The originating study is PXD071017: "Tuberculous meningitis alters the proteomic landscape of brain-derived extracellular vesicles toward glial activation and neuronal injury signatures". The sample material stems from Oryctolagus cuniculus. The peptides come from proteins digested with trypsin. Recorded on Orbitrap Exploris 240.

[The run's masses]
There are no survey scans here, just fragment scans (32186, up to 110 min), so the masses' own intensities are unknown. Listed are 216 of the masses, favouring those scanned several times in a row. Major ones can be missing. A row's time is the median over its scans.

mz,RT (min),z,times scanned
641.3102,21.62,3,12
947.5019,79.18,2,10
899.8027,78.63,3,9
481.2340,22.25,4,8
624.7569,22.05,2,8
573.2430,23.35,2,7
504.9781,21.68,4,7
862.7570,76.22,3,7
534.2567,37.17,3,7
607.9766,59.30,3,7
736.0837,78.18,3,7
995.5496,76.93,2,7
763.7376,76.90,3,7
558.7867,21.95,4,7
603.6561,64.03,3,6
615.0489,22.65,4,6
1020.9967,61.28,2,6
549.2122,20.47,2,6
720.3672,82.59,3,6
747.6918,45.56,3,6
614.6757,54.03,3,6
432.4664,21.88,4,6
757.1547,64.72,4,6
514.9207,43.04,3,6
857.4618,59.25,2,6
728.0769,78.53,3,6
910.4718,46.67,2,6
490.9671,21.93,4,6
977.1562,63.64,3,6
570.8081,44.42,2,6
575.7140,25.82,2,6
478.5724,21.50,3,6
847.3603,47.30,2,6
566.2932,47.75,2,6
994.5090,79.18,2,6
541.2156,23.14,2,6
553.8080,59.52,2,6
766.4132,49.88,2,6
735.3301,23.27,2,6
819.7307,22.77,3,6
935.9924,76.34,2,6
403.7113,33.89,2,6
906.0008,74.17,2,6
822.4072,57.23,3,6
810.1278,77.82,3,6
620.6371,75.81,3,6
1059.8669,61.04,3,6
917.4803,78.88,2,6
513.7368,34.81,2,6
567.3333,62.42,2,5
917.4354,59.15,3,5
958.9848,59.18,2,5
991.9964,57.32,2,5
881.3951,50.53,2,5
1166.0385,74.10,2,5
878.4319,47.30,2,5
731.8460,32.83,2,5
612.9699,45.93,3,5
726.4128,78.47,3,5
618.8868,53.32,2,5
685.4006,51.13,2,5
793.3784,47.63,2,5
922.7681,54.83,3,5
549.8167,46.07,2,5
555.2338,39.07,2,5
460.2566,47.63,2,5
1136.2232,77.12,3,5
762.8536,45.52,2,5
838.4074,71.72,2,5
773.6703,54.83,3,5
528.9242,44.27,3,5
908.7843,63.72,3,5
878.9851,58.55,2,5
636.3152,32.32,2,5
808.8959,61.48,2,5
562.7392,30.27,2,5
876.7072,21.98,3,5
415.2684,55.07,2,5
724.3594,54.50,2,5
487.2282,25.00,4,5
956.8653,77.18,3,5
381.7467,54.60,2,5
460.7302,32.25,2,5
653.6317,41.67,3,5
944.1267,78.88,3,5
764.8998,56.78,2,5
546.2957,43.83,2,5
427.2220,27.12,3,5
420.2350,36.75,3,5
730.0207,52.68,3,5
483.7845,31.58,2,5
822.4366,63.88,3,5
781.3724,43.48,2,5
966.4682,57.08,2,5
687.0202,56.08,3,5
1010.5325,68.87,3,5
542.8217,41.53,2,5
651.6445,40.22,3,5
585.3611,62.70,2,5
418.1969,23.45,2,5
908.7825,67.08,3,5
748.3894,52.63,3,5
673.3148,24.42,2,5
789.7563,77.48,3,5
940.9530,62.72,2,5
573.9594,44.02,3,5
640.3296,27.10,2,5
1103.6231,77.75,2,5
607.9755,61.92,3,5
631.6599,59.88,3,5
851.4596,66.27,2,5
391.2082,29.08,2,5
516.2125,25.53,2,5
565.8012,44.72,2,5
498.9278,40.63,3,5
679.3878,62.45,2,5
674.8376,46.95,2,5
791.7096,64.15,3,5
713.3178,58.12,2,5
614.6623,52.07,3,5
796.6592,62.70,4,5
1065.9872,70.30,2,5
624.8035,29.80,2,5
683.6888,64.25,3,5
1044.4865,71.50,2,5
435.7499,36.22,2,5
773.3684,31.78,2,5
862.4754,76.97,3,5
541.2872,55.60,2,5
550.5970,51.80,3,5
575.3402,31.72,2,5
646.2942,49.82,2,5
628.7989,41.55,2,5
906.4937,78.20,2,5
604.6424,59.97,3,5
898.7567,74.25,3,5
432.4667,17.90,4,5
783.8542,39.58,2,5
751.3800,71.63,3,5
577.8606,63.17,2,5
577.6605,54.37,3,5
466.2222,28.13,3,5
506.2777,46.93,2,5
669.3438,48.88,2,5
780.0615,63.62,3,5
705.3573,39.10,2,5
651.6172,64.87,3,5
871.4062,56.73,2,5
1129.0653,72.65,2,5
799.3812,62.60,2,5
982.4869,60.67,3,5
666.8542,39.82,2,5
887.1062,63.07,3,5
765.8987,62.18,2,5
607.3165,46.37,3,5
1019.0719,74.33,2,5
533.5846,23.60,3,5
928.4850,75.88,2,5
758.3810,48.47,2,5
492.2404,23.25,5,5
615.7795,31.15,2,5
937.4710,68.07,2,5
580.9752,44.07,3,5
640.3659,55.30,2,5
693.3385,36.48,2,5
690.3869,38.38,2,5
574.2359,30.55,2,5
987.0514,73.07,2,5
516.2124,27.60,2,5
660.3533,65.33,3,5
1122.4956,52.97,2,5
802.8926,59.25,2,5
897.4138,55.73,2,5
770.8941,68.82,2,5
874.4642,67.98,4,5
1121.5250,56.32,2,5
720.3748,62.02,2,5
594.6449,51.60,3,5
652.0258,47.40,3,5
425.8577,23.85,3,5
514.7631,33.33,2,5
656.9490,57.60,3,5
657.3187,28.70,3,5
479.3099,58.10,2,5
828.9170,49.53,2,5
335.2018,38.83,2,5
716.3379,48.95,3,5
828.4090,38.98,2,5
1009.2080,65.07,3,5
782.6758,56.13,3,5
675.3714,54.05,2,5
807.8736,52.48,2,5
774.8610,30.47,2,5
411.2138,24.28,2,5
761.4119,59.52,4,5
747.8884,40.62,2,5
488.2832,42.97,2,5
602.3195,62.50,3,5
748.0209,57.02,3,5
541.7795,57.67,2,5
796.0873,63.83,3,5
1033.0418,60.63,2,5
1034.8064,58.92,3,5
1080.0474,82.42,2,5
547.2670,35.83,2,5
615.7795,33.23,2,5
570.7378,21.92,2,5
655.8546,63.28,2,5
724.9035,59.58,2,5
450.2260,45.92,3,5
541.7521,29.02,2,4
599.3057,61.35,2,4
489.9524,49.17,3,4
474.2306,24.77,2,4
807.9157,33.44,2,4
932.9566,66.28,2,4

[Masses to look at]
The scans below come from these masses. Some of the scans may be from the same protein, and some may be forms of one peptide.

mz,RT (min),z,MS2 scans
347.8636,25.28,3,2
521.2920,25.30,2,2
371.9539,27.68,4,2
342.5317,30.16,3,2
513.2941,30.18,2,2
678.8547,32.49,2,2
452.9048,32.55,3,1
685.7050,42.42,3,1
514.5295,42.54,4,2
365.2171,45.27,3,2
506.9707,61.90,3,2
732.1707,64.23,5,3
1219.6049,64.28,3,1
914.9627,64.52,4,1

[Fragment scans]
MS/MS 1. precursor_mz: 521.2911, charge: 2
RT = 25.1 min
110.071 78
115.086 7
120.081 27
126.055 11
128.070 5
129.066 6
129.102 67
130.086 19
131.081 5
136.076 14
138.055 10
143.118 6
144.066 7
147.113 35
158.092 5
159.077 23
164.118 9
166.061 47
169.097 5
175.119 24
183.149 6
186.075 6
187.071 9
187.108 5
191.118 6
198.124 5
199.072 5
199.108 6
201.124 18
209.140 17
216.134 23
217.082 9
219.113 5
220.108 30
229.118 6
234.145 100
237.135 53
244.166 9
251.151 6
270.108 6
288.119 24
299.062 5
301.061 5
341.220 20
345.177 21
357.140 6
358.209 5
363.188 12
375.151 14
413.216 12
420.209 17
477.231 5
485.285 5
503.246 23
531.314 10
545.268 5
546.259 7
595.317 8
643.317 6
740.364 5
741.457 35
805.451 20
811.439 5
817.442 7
Best match: VHPISTM[Oxidation]LK
Chance of being right: 0.45
Other contenders: VHPISTM[Oxidation]IK, probability 0.45
From: L-lactate dehydrogenase A chain (LDHA, P13491)
Interpreted peaks for the first candidate: {"y1": 147.113, "y5": 595.317, "y7": 805.451, "b2": 237.135, "y1-H2O": 129.102, "y1-NH3": 130.086, "y5-CH4SO": 531.314, "a2": 209.140, "int. PISTM[Oxidation]": 546.259, "immonium H": 110.071}

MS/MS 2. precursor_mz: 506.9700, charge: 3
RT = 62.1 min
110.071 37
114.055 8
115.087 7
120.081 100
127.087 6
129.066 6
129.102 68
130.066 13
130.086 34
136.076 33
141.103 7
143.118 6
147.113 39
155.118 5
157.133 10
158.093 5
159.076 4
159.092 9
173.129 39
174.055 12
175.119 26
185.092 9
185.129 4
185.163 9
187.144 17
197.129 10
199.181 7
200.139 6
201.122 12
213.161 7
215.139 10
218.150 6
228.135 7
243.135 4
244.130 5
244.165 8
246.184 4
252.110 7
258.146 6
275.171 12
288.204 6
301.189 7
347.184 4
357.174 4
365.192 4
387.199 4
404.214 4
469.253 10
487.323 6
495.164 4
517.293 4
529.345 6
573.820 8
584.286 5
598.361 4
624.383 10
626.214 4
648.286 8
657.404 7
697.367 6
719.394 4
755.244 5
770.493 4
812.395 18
Best match: [Acetyl]-AALKDQLIHNLLK
Chance of being right: 0.99
Other contenders: n/a
From: L-lactate dehydrogenase A chain (LDHA, P13491)
Interpreted peaks: {"y1": 147.113, "y3²⁺": 187.144, "y4": 487.323, "y4²⁺": 244.165, "y5": 624.383, "b1": 114.055, "b2": 185.092, "b10²⁺": 573.820, "y1-H2O": 129.102, "y1-NH3": 130.086, "int. DQL": 357.174, "int. IHN": 365.192, "immonium H": 110.071}
Another precursor seems to contribute: TVDLDFFR (2+, m/z 506.76): y1 175.119, b2 201.122, y3 469.253, y4 584.286, y5 697.367, y6 812.395

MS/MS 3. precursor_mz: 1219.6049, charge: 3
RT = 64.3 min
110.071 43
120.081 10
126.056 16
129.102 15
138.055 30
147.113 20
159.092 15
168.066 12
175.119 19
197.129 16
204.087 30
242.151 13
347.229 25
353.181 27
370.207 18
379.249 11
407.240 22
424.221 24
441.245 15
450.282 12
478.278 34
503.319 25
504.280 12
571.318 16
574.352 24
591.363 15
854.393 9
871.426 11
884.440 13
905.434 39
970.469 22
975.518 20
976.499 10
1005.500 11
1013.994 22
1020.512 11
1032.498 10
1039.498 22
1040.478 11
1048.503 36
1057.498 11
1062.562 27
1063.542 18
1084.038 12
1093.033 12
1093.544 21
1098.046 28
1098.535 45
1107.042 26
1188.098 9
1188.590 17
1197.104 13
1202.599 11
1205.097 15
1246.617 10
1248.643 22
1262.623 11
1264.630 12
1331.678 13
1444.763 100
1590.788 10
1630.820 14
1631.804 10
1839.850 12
Best match: LGVHALSC[Carbamidomethyl]HGWILGEHGDSSVPVWSGMNVAGVSLK
Chance of being right: 0.99
Other contenders: n/a
From: L-lactate dehydrogenase A chain (LDHA, P13491)
Interpreted peaks: {"y1": 147.113, "y3": 347.229, "y5": 503.319, "y6": 574.352, "y10": 975.518, "y11": 1062.562, "y12": 1248.643, "b4": 407.240, "b5": 478.278, "b6": 591.363, "b10": 1032.498, "b12": 1331.678, "b13": 1444.763, "b15": 1630.820, "b16²⁺": 884.440, "b18²⁺": 970.469, "b19²⁺": 1013.994, "b20²⁺": 1057.498, "b21²⁺": 1107.042, "b23²⁺": 1205.097, "y1-H2O": 129.102, "y20-NH3²⁺": 1005.500, "y22-NH3²⁺": 1098.535, "b20-H2O²⁺": 1048.503, "a4": 379.249, "a5": 450.282, "int. VP": 197.129, "immonium H": 110.071, "immonium W": 159.092}

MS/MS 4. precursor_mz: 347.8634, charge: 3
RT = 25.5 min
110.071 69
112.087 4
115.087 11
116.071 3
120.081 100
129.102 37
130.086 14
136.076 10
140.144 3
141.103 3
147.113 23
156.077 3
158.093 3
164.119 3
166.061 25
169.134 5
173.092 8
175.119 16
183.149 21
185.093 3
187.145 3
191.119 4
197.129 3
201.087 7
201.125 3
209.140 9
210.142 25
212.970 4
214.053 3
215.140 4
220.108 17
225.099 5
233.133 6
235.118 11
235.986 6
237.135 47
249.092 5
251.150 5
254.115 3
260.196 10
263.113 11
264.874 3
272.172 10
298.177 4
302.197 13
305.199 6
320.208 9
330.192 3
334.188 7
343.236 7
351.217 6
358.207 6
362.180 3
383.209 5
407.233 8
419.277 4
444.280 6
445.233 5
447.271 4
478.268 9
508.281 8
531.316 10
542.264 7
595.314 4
Best match: VHPISTM[Oxidation]LK
Chance of being right: 0.50
Other contenders: VHPISTM[Oxidation]IK, probability 0.50
From: L-lactate dehydrogenase A chain (LDHA, P13491)
Interpreted peaks for the first candidate: {"y1": 147.113, "y2": 260.196, "y3": 407.233, "y4": 508.281, "y5": 595.314, "b2": 237.135, "b3": 334.188, "b4": 447.271, "y1-H2O": 129.102, "y1-NH3": 130.086, "y3-CH4SO": 343.236, "y4-CH4SO": 444.280, "y5-CH4SO": 531.316, "a2": 209.140, "a4": 419.277, "int. PIS": 298.177, "immonium H": 110.071}

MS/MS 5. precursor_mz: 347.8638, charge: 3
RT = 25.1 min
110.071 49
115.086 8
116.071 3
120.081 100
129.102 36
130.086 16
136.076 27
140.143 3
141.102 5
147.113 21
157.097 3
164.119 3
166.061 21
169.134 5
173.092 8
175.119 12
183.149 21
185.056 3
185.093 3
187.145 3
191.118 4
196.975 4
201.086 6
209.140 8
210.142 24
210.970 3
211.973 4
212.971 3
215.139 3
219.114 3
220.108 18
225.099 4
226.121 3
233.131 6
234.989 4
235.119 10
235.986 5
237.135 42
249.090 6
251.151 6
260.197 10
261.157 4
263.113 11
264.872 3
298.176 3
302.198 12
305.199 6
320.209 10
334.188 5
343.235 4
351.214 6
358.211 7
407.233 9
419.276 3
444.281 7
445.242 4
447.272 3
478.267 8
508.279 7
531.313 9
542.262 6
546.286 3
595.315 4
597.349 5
Best match: VHPISTM[Oxidation]LK
Chance of being right: 0.50
Other contenders: VHPISTM[Oxidation]IK, probability 0.50
From: L-lactate dehydrogenase A chain (LDHA, P13491)
Interpreted peaks for the first candidate: {"y1": 147.113, "y2": 260.197, "y3": 407.233, "y4": 508.279, "y5": 595.315, "b2": 237.135, "b3": 334.188, "b4": 447.272, "y1-H2O": 129.102, "y1-NH3": 130.086, "y3-CH4SO": 343.235, "y4-CH4SO": 444.281, "y5-CH4SO": 531.313, "a2": 209.140, "a4": 419.276, "int. PIS": 298.176, "immonium H": 110.071}

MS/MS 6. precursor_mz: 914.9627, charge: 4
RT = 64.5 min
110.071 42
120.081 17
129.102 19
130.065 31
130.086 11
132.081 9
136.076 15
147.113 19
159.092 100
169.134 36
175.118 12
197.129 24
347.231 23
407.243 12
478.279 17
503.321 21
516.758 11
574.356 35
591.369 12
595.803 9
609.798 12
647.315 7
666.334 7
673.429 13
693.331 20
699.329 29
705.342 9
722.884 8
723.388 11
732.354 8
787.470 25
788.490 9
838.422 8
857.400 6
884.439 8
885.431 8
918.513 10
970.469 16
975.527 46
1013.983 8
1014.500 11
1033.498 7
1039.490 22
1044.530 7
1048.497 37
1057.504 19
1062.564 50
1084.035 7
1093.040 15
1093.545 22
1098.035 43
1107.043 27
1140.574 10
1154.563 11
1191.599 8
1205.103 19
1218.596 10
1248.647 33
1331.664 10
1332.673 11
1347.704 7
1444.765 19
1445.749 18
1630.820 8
Same neutral mass as scan 3, at another charge and at about the same time. The peaks in common include that scan's b23²⁺, y1, y3, y5, y6, y10, y11 and y12.
Best match: LGVHALSC[Carbamidomethyl]HGWILGEHGDSSVPVWSGMNVAGVSLK
Chance of being right: 0.99
Other contenders: n/a
From: L-lactate dehydrogenase A chain (LDHA, P13491)
Interpreted peaks: {"y1": 147.113, "y3": 347.231, "y5": 503.321, "y6": 574.356, "y7": 673.429, "y8": 787.470, "y9": 918.513, "y10": 975.527, "y11": 1062.564, "y12": 1248.647, "y13": 1347.704, "b4": 407.243, "b5": 478.279, "b6": 591.369, "b8": 838.422, "b10²⁺": 516.758, "b11": 1218.596, "b11²⁺": 609.798, "b12": 1331.664, "b12²⁺": 666.334, "b13": 1444.765, "b13²⁺": 722.884, "b15": 1630.820, "b16²⁺": 884.439, "b18²⁺": 970.469, "b18³⁺": 647.315, "b19²⁺": 1013.983, "b20²⁺": 1057.504, "b20³⁺": 705.342, "b21²⁺": 1107.043, "b23²⁺": 1205.103, "y1-H2O": 129.102, "y1-NH3": 130.086, "y23-H2O²⁺": 1154.563, "y26-H2O²⁺": 1332.673, "b10-H2O": 1014.500, "b20-H2O²⁺": 1048.497, "b21-H2O²⁺": 1098.035, "int. VP-CO": 169.134, "int. VP": 197.129, "immonium H": 110.071, "immonium W": 159.092, "b13²⁺ iso1": 723.388}

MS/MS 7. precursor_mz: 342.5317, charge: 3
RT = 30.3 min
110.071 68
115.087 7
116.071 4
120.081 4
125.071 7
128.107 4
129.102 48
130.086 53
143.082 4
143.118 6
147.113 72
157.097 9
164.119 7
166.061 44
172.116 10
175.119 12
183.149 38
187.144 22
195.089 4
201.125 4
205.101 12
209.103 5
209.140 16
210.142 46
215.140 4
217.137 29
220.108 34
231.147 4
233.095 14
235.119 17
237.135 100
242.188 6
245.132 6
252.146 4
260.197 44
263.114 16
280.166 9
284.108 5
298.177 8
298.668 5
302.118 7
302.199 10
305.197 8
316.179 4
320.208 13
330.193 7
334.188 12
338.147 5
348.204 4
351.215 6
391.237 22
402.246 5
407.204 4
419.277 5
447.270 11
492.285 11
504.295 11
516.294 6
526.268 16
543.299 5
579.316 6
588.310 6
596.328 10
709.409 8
Best match: VHPISTMLK
Chance of being right: 0.50
Other contenders: VHPISTMIK, probability 0.50
From: L-lactate dehydrogenase A chain (LDHA, P13491)
Interpreted peaks for the first candidate: {"y1": 147.113, "y2": 260.197, "y3": 391.237, "y4": 492.285, "y5": 579.316, "b2": 237.135, "b3": 334.188, "b4": 447.270, "y1-H2O": 129.102, "y1-NH3": 130.086, "y2-H2O": 242.188, "b3-H2O": 316.179, "b5-H2O": 516.294, "a2": 209.140, "a4": 419.277, "int. IS": 201.125, "int. TM-CO": 205.101, "int. ML-CO": 217.137, "int. TM": 233.095, "int. HP": 235.119, "int. ML": 245.132, "int. PIS-H2O": 280.166, "int. PIS": 298.177, "int. HPI": 348.204, "immonium H": 110.071}

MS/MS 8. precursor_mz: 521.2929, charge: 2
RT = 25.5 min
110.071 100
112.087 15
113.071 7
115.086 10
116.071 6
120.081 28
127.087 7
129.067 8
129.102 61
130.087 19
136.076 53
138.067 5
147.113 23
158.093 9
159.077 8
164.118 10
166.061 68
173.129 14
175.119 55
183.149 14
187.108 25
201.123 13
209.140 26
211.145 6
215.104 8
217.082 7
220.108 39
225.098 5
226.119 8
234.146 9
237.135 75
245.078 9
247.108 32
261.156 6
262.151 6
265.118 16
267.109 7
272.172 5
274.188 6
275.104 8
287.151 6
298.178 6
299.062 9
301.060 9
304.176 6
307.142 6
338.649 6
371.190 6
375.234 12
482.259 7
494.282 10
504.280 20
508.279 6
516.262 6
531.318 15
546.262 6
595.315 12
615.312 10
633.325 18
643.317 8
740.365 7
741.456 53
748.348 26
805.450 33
Best match: VHPISTM[Oxidation]LK
Chance of being right: 0.50
Other contenders: VHPISTM[Oxidation]IK, probability 0.50
From: L-lactate dehydrogenase A chain (LDHA, P13491)
Interpreted peaks for the first candidate: {"y1": 147.113, "y4": 508.279, "y5": 595.315, "y7": 805.450, "b2": 237.135, "y1-H2O": 129.102, "y1-NH3": 130.087, "y7-CH4SO": 741.456, "a2": 209.140, "int. PIS": 298.178, "int. PISTM[Oxidation]": 546.262, "immonium H": 110.071}

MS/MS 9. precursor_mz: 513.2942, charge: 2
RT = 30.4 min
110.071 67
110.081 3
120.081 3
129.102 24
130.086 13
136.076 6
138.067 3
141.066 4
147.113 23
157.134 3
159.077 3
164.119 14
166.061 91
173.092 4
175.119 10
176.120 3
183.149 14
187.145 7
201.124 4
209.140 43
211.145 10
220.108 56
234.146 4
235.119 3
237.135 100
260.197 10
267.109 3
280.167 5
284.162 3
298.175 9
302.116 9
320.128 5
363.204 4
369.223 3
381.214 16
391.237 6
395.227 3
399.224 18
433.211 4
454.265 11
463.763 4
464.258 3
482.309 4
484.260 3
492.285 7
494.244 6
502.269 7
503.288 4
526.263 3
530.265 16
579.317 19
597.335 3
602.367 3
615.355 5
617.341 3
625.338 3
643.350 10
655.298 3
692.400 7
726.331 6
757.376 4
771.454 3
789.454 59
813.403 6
Best match: VHPISTMLK
Chance of being right: 0.50
Other contenders: VHPISTMIK, probability 0.50
From: L-lactate dehydrogenase A chain (LDHA, P13491)
Interpreted peaks for the first candidate: {"y1": 147.113, "y2": 260.197, "y3": 391.237, "y4": 492.285, "y5": 579.317, "y6": 692.400, "y7": 789.454, "y7²⁺": 395.227, "y8²⁺": 463.763, "b2": 237.135, "y1-H2O": 129.102, "y1-NH3": 130.086, "b6-H2O": 617.341, "a2": 209.140, "int. PI-CO": 183.149, "int. IS": 201.124, "int. PI": 211.145, "int. HP": 235.119, "int. PIS-H2O": 280.167, "int. PIS": 298.175, "int. STM-H2O": 302.116, "int. STM": 320.128, "int. PIST": 399.224, "int. ISTM": 433.211, "int. PISTM": 530.265, "int. PISTML": 643.350, "immonium H": 110.071}

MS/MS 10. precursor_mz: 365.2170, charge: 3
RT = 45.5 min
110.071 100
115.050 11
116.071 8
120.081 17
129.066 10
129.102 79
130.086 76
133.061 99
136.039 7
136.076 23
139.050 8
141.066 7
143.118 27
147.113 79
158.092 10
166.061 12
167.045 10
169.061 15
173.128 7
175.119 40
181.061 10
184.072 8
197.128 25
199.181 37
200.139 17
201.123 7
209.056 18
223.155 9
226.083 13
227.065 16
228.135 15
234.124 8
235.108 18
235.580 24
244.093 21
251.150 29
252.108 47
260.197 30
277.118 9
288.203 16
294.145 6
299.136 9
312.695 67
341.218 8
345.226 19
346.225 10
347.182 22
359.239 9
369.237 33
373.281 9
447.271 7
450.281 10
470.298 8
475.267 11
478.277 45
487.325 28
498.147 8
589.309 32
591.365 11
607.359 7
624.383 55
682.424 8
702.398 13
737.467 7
Compared with scan 2, the neutral mass is about 425.26 Da lighter. Recurring here: that scan's y1, y4 and y5.
Best match: DQLIHNLLK
Chance of being right: 0.99
Other contenders: n/a
From: L-lactate dehydrogenase A chain (LDHA, P13491)
Interpreted peaks: {"y1": 147.113, "y2": 260.197, "y3": 373.281, "y4": 487.325, "y5": 624.383, "y5²⁺": 312.695, "y6": 737.467, "y6²⁺": 369.237, "b2": 244.093, "y1-H2O": 129.102, "y1-NH3": 130.086, "y4-NH3": 470.298, "y5-NH3": 607.359, "b2-H2O": 226.083, "b2-NH3": 227.065, "b5-H2O": 589.309, "int. NLL": 341.218, "int. LIHN": 478.277, "immonium H": 110.071}

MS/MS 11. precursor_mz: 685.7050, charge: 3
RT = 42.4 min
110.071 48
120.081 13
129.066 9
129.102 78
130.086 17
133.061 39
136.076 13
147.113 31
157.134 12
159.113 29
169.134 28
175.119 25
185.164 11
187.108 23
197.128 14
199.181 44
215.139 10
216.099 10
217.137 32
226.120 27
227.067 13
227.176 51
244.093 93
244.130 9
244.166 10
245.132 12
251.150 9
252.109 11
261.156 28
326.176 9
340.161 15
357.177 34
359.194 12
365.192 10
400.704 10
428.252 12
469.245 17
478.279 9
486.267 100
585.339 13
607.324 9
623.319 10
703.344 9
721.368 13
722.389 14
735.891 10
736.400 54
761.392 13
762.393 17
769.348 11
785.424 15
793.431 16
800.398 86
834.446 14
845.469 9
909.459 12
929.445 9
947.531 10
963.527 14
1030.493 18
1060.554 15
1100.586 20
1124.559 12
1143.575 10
Compared with scan 10, the neutral mass is about 961.46 Da heavier. Shared peaks include scan 10's b2 and y1. Shifted by that mass, divided by the ion's charge: that scan's y5²⁺ to 793.431 (y13²⁺ here).
Best match: DQLIHNLLKEEHVPQNK
Chance of being right: 0.99
Other contenders: n/a
From: L-lactate dehydrogenase A chain (LDHA, P13491)
Interpreted peaks: {"y1": 147.113, "y2": 261.156, "y4": 486.267, "y5": 585.339, "y6": 722.389, "y13²⁺": 793.431, "b2": 244.093, "b3": 357.177, "b5": 607.324, "b6": 721.368, "b7": 834.446, "b8": 947.531, "b12²⁺": 735.891, "b13²⁺": 785.424, "y1-H2O": 129.102, "y1-NH3": 130.086, "y2-NH3": 244.130, "y4-NH3": 469.245, "b2-NH3": 227.067, "b6-H2O": 703.344, "a2": 216.099, "int. PQN": 340.161, "int. IHN": 365.192, "int. LIHN": 478.279, "immonium H": 110.071}

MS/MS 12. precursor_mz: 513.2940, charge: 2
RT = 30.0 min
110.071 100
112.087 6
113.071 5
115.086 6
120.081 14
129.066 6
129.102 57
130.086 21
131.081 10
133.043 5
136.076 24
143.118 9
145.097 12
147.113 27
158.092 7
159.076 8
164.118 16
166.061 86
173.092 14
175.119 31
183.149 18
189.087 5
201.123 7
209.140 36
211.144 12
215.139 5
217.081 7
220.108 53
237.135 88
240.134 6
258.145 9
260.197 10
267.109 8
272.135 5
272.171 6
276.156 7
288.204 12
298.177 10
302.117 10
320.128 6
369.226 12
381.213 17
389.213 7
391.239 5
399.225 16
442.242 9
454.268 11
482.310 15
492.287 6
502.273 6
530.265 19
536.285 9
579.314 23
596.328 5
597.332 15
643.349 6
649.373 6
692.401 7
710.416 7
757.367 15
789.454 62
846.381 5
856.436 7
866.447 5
Best match: VHPISTMLK
Chance of being right: 0.50
Other contenders: VHPISTMIK, probability 0.50
From: L-lactate dehydrogenase A chain (LDHA, P13491)
Interpreted peaks for the first candidate: {"y1": 147.113, "y2": 260.197, "y3": 391.239, "y4": 492.287, "y5": 579.314, "y6": 692.401, "y7": 789.454, "b2": 237.135, "y1-H2O": 129.102, "y1-NH3": 130.086, "a2": 209.140, "int. PIS": 298.177, "int. STM-H2O": 302.117, "int. STM": 320.128, "int. PIST": 399.225, "int. PISTM": 530.265, "int. PISTML": 643.349, "immonium H": 110.071}

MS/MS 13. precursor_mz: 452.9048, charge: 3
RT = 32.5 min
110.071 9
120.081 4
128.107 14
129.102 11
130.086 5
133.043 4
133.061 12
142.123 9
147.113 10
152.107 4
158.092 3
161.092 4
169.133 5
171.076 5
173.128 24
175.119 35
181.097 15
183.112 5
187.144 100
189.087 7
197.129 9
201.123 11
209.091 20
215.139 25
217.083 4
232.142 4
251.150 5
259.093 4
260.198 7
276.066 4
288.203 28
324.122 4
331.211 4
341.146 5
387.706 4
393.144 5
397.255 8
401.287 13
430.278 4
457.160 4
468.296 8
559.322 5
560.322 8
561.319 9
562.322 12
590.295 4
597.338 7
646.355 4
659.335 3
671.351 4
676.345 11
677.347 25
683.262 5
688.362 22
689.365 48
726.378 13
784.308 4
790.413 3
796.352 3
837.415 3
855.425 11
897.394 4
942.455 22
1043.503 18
Best match: VTLTSEEEAHLK
Chance of being right: 0.99
Other contenders: n/a
From: L-lactate dehydrogenase A chain (LDHA, P13491)
Interpreted peaks: {"y1": 147.113, "y2": 260.198, "y3": 397.255, "y4": 468.296, "y5": 597.338, "y6": 726.378, "y7": 855.425, "y8": 942.455, "y9": 1043.503, "b2": 201.123, "y1-H2O": 129.102, "y1-NH3": 130.086, "y7-H2O": 837.415, "b2-H2O": 183.112, "a2": 173.128, "immonium H": 110.071}
Another precursor seems to contribute: TIEEVVGR (2+, m/z 451.75): y1 175.119, b2 215.139, y2 232.142, y3 331.211, y4 430.278, y5 559.322, y6 688.362

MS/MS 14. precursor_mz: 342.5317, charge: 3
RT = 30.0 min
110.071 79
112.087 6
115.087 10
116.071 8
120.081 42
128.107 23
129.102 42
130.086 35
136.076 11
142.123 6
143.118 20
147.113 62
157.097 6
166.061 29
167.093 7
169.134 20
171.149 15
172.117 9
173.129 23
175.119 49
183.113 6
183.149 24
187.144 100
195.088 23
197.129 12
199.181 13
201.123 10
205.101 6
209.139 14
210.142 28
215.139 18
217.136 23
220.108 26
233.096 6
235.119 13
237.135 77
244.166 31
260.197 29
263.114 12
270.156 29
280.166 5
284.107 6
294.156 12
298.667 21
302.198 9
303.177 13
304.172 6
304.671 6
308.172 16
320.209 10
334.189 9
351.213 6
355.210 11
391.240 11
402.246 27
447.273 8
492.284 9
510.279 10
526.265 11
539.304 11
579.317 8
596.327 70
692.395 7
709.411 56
Best match: VHPISTMLK
Chance of being right: 0.50
Other contenders: VHPISTMIK, probability 0.50
From: L-lactate dehydrogenase A chain (LDHA, P13491)
Interpreted peaks for the first candidate: {"y1": 147.113, "y2": 260.197, "y3": 391.240, "y4": 492.284, "y5": 579.317, "y6": 692.395, "b2": 237.135, "b3": 334.189, "b4": 447.273, "y1-H2O": 129.102, "y1-NH3": 130.086, "a2": 209.139, "immonium H": 110.071}

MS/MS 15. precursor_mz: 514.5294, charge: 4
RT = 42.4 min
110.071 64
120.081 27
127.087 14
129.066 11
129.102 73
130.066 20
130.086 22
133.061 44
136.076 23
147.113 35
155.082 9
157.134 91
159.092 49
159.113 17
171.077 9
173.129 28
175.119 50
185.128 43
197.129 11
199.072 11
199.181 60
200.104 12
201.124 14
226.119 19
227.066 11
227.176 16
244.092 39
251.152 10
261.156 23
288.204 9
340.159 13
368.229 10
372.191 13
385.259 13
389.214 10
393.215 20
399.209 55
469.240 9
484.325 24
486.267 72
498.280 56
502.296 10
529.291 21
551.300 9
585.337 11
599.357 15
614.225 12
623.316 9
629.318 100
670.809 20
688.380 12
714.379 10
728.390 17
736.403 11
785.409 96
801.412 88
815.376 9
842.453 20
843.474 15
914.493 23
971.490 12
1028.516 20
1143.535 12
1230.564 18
The same neutral mass as scan 11, in a different charge state and at about the same time. Shared peaks include that scan's b2, y1, y2, y4 and y5.
Best match: DQLIHNLLKEEHVPQNK
Chance of being right: 0.90
Other contenders: n/a
From: L-lactate dehydrogenase A chain (LDHA, P13491)
Interpreted peaks: {"y1": 147.113, "y2": 261.156, "y3": 389.214, "y4": 486.267, "y5": 585.337, "y13³⁺": 529.291, "b2": 244.092, "y1-H2O": 129.102, "y1-NH3": 130.086, "y3-NH3": 372.191, "y4-NH3": 469.240, "b2-NH3": 227.066, "int. PQN": 340.159, "immonium H": 110.071}
Another precursor seems to contribute: ILSDDVPIR (2+, m/z 514.29): y1 175.119, b2 227.176, y2 288.204, y3 385.259, y4 484.325, y6 714.379, y7 801.412, y8 914.493

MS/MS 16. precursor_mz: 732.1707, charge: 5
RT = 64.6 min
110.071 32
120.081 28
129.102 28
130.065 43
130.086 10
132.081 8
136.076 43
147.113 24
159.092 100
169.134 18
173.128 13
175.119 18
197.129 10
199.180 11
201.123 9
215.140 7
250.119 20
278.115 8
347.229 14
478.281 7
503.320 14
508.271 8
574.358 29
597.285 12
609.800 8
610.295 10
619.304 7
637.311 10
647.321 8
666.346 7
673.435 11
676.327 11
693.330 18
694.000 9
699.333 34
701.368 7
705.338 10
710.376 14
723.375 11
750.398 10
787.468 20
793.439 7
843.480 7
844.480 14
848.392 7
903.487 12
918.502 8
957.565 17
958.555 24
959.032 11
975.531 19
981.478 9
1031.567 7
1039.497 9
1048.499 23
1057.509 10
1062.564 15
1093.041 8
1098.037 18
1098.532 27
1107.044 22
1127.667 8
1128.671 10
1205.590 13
Same neutral mass as scan 6, in a different charge state and at about the same time. Shared peaks include that scan's y3, y5, y6, y7, y8, y9, y10 and y11.
Best match: LGVHALSC[Carbamidomethyl]HGWILGEHGDSSVPVWSGMNVAGVSLK
Chance of being right: 0.90
Other contenders: n/a
From: L-lactate dehydrogenase A chain (LDHA, P13491)
Interpreted peaks: {"y1": 147.113, "y3": 347.229, "y5": 503.320, "y6": 574.358, "y7": 673.435, "y8": 787.468, "y9": 918.502, "y10": 975.531, "y11": 1062.564, "b5": 478.281, "b11²⁺": 609.800, "b12²⁺": 666.346, "b18³⁺": 647.321, "b19³⁺": 676.327, "b20²⁺": 1057.509, "b20³⁺": 705.338, "b21²⁺": 1107.044, "y1-H2O": 129.102, "y1-NH3": 130.086, "y4-NH3²⁺": 215.140, "y22-NH3²⁺": 1098.532, "b20-H2O²⁺": 1048.499, "b21-H2O²⁺": 1098.037, "int. VP-CO": 169.134, "int. LS-CO": 173.128, "int. VP": 197.129, "int. LS": 201.123, "immonium H": 110.071, "immonium W": 159.092}

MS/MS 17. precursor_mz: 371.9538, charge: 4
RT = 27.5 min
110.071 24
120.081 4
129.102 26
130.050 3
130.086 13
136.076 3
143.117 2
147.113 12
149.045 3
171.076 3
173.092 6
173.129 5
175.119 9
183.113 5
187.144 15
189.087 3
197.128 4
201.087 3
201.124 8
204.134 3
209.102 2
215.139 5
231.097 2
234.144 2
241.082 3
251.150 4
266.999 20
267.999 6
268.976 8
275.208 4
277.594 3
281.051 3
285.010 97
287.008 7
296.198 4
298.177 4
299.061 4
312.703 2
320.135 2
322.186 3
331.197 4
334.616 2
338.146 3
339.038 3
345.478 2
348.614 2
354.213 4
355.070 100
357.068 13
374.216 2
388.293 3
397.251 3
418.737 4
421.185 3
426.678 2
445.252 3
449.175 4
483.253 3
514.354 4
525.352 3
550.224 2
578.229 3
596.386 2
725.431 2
Compared with scan 13, this peptide measures about 128.09 Da heavier. Recurring here: scan 13's b2 and y1. Shifted by that mass: scan 13's y2 to 388.293 (y3 here), y3 to 525.352 (y4 here), y4 to 596.386 (y5 here), y5 to 725.431 (y6 here).
Best match: VTLTSEEEAHLKK
Chance of being right: 0.99
Other contenders: n/a
From: L-lactate dehydrogenase A chain (LDHA, P13491)
Interpreted peaks: {"y1": 147.113, "y2": 275.208, "y3": 388.293, "y4": 525.352, "y5": 596.386, "y6": 725.431, "b2": 201.124, "y1-H2O": 129.102, "y1-NH3": 130.086, "y6-H2O²⁺": 354.213, "y7-H2O²⁺": 418.737, "y8-H2O²⁺": 483.253, "b2-H2O": 183.113, "b3-H2O": 296.198, "a2": 173.129, "immonium H": 110.071}

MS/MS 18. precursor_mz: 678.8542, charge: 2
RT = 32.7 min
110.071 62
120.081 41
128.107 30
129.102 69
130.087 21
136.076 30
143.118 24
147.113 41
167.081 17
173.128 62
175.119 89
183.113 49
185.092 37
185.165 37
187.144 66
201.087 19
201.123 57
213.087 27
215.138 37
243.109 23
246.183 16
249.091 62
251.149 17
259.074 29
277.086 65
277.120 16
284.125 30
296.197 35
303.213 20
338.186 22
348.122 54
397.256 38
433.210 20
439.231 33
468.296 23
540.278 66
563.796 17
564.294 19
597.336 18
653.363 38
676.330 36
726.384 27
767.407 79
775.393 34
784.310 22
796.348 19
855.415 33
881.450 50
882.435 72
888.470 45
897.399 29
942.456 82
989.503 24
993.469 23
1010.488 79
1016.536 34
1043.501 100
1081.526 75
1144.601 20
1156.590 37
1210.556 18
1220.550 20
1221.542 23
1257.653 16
The same neutral mass as scan 13, in a different charge state and at about the same time. The peaks in common include that scan's y1, y3, y4, y5, y6, y7, y8 and y9.
Best match: VTLTSEEEAHLK
Chance of being right: 0.99
Other contenders: n/a
From: L-lactate dehydrogenase A chain (LDHA, P13491)
Interpreted peaks: {"y1": 147.113, "y3": 397.256, "y4": 468.296, "y5": 597.336, "y6": 726.384, "y7": 855.415, "y8": 942.456, "y9": 1043.501, "y10": 1156.590, "b2": 201.123, "y1-H2O": 129.102, "y1-NH3": 130.087, "b2-H2O": 183.113, "b3-H2O": 296.197, "a2": 173.128, "immonium H": 110.071}

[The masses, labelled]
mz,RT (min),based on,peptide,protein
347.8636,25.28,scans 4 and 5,VHPISTM[Oxidation]LK (I or L uncertain),LDHA
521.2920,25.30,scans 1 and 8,VHPISTM[Oxidation]LK (I or L uncertain),LDHA
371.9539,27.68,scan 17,VTLTSEEEAHLKK,LDHA
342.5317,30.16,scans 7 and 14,VHPISTMLK (I or L uncertain),LDHA
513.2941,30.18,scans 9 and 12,VHPISTMLK (I or L uncertain),LDHA
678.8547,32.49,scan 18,VTLTSEEEAHLK,LDHA
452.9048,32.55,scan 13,VTLTSEEEAHLK,LDHA
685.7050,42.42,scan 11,DQLIHNLLKEEHVPQNK,LDHA
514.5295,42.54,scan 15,DQLIHNLLKEEHVPQNK,LDHA
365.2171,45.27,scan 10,DQLIHNLLK,LDHA
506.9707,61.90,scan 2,[Acetyl]-AALKDQLIHNLLK,LDHA
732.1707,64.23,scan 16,LGVHALSC[Carbamidomethyl]HGWILGEHGDSSVPVWSGMNVAGVSLK,LDHA
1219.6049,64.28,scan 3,LGVHALSC[Carbamidomethyl]HGWILGEHGDSSVPVWSGMNVAGVSLK,LDHA
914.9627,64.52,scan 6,LGVHALSC[Carbamidomethyl]HGWILGEHGDSSVPVWSGMNVAGVSLK,LDHA

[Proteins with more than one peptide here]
- Scans 1, 2, 3, 4, 5, 6, 7, 8, 9, 10, 11, 12, 13, 14, 15, 16, 17 and 18: 7 peptides of L-lactate dehydrogenase A chain (LDHA, P13491). These scans cover residues 2-22, 178-212, 270-278 and 306-318 of its 332 residues.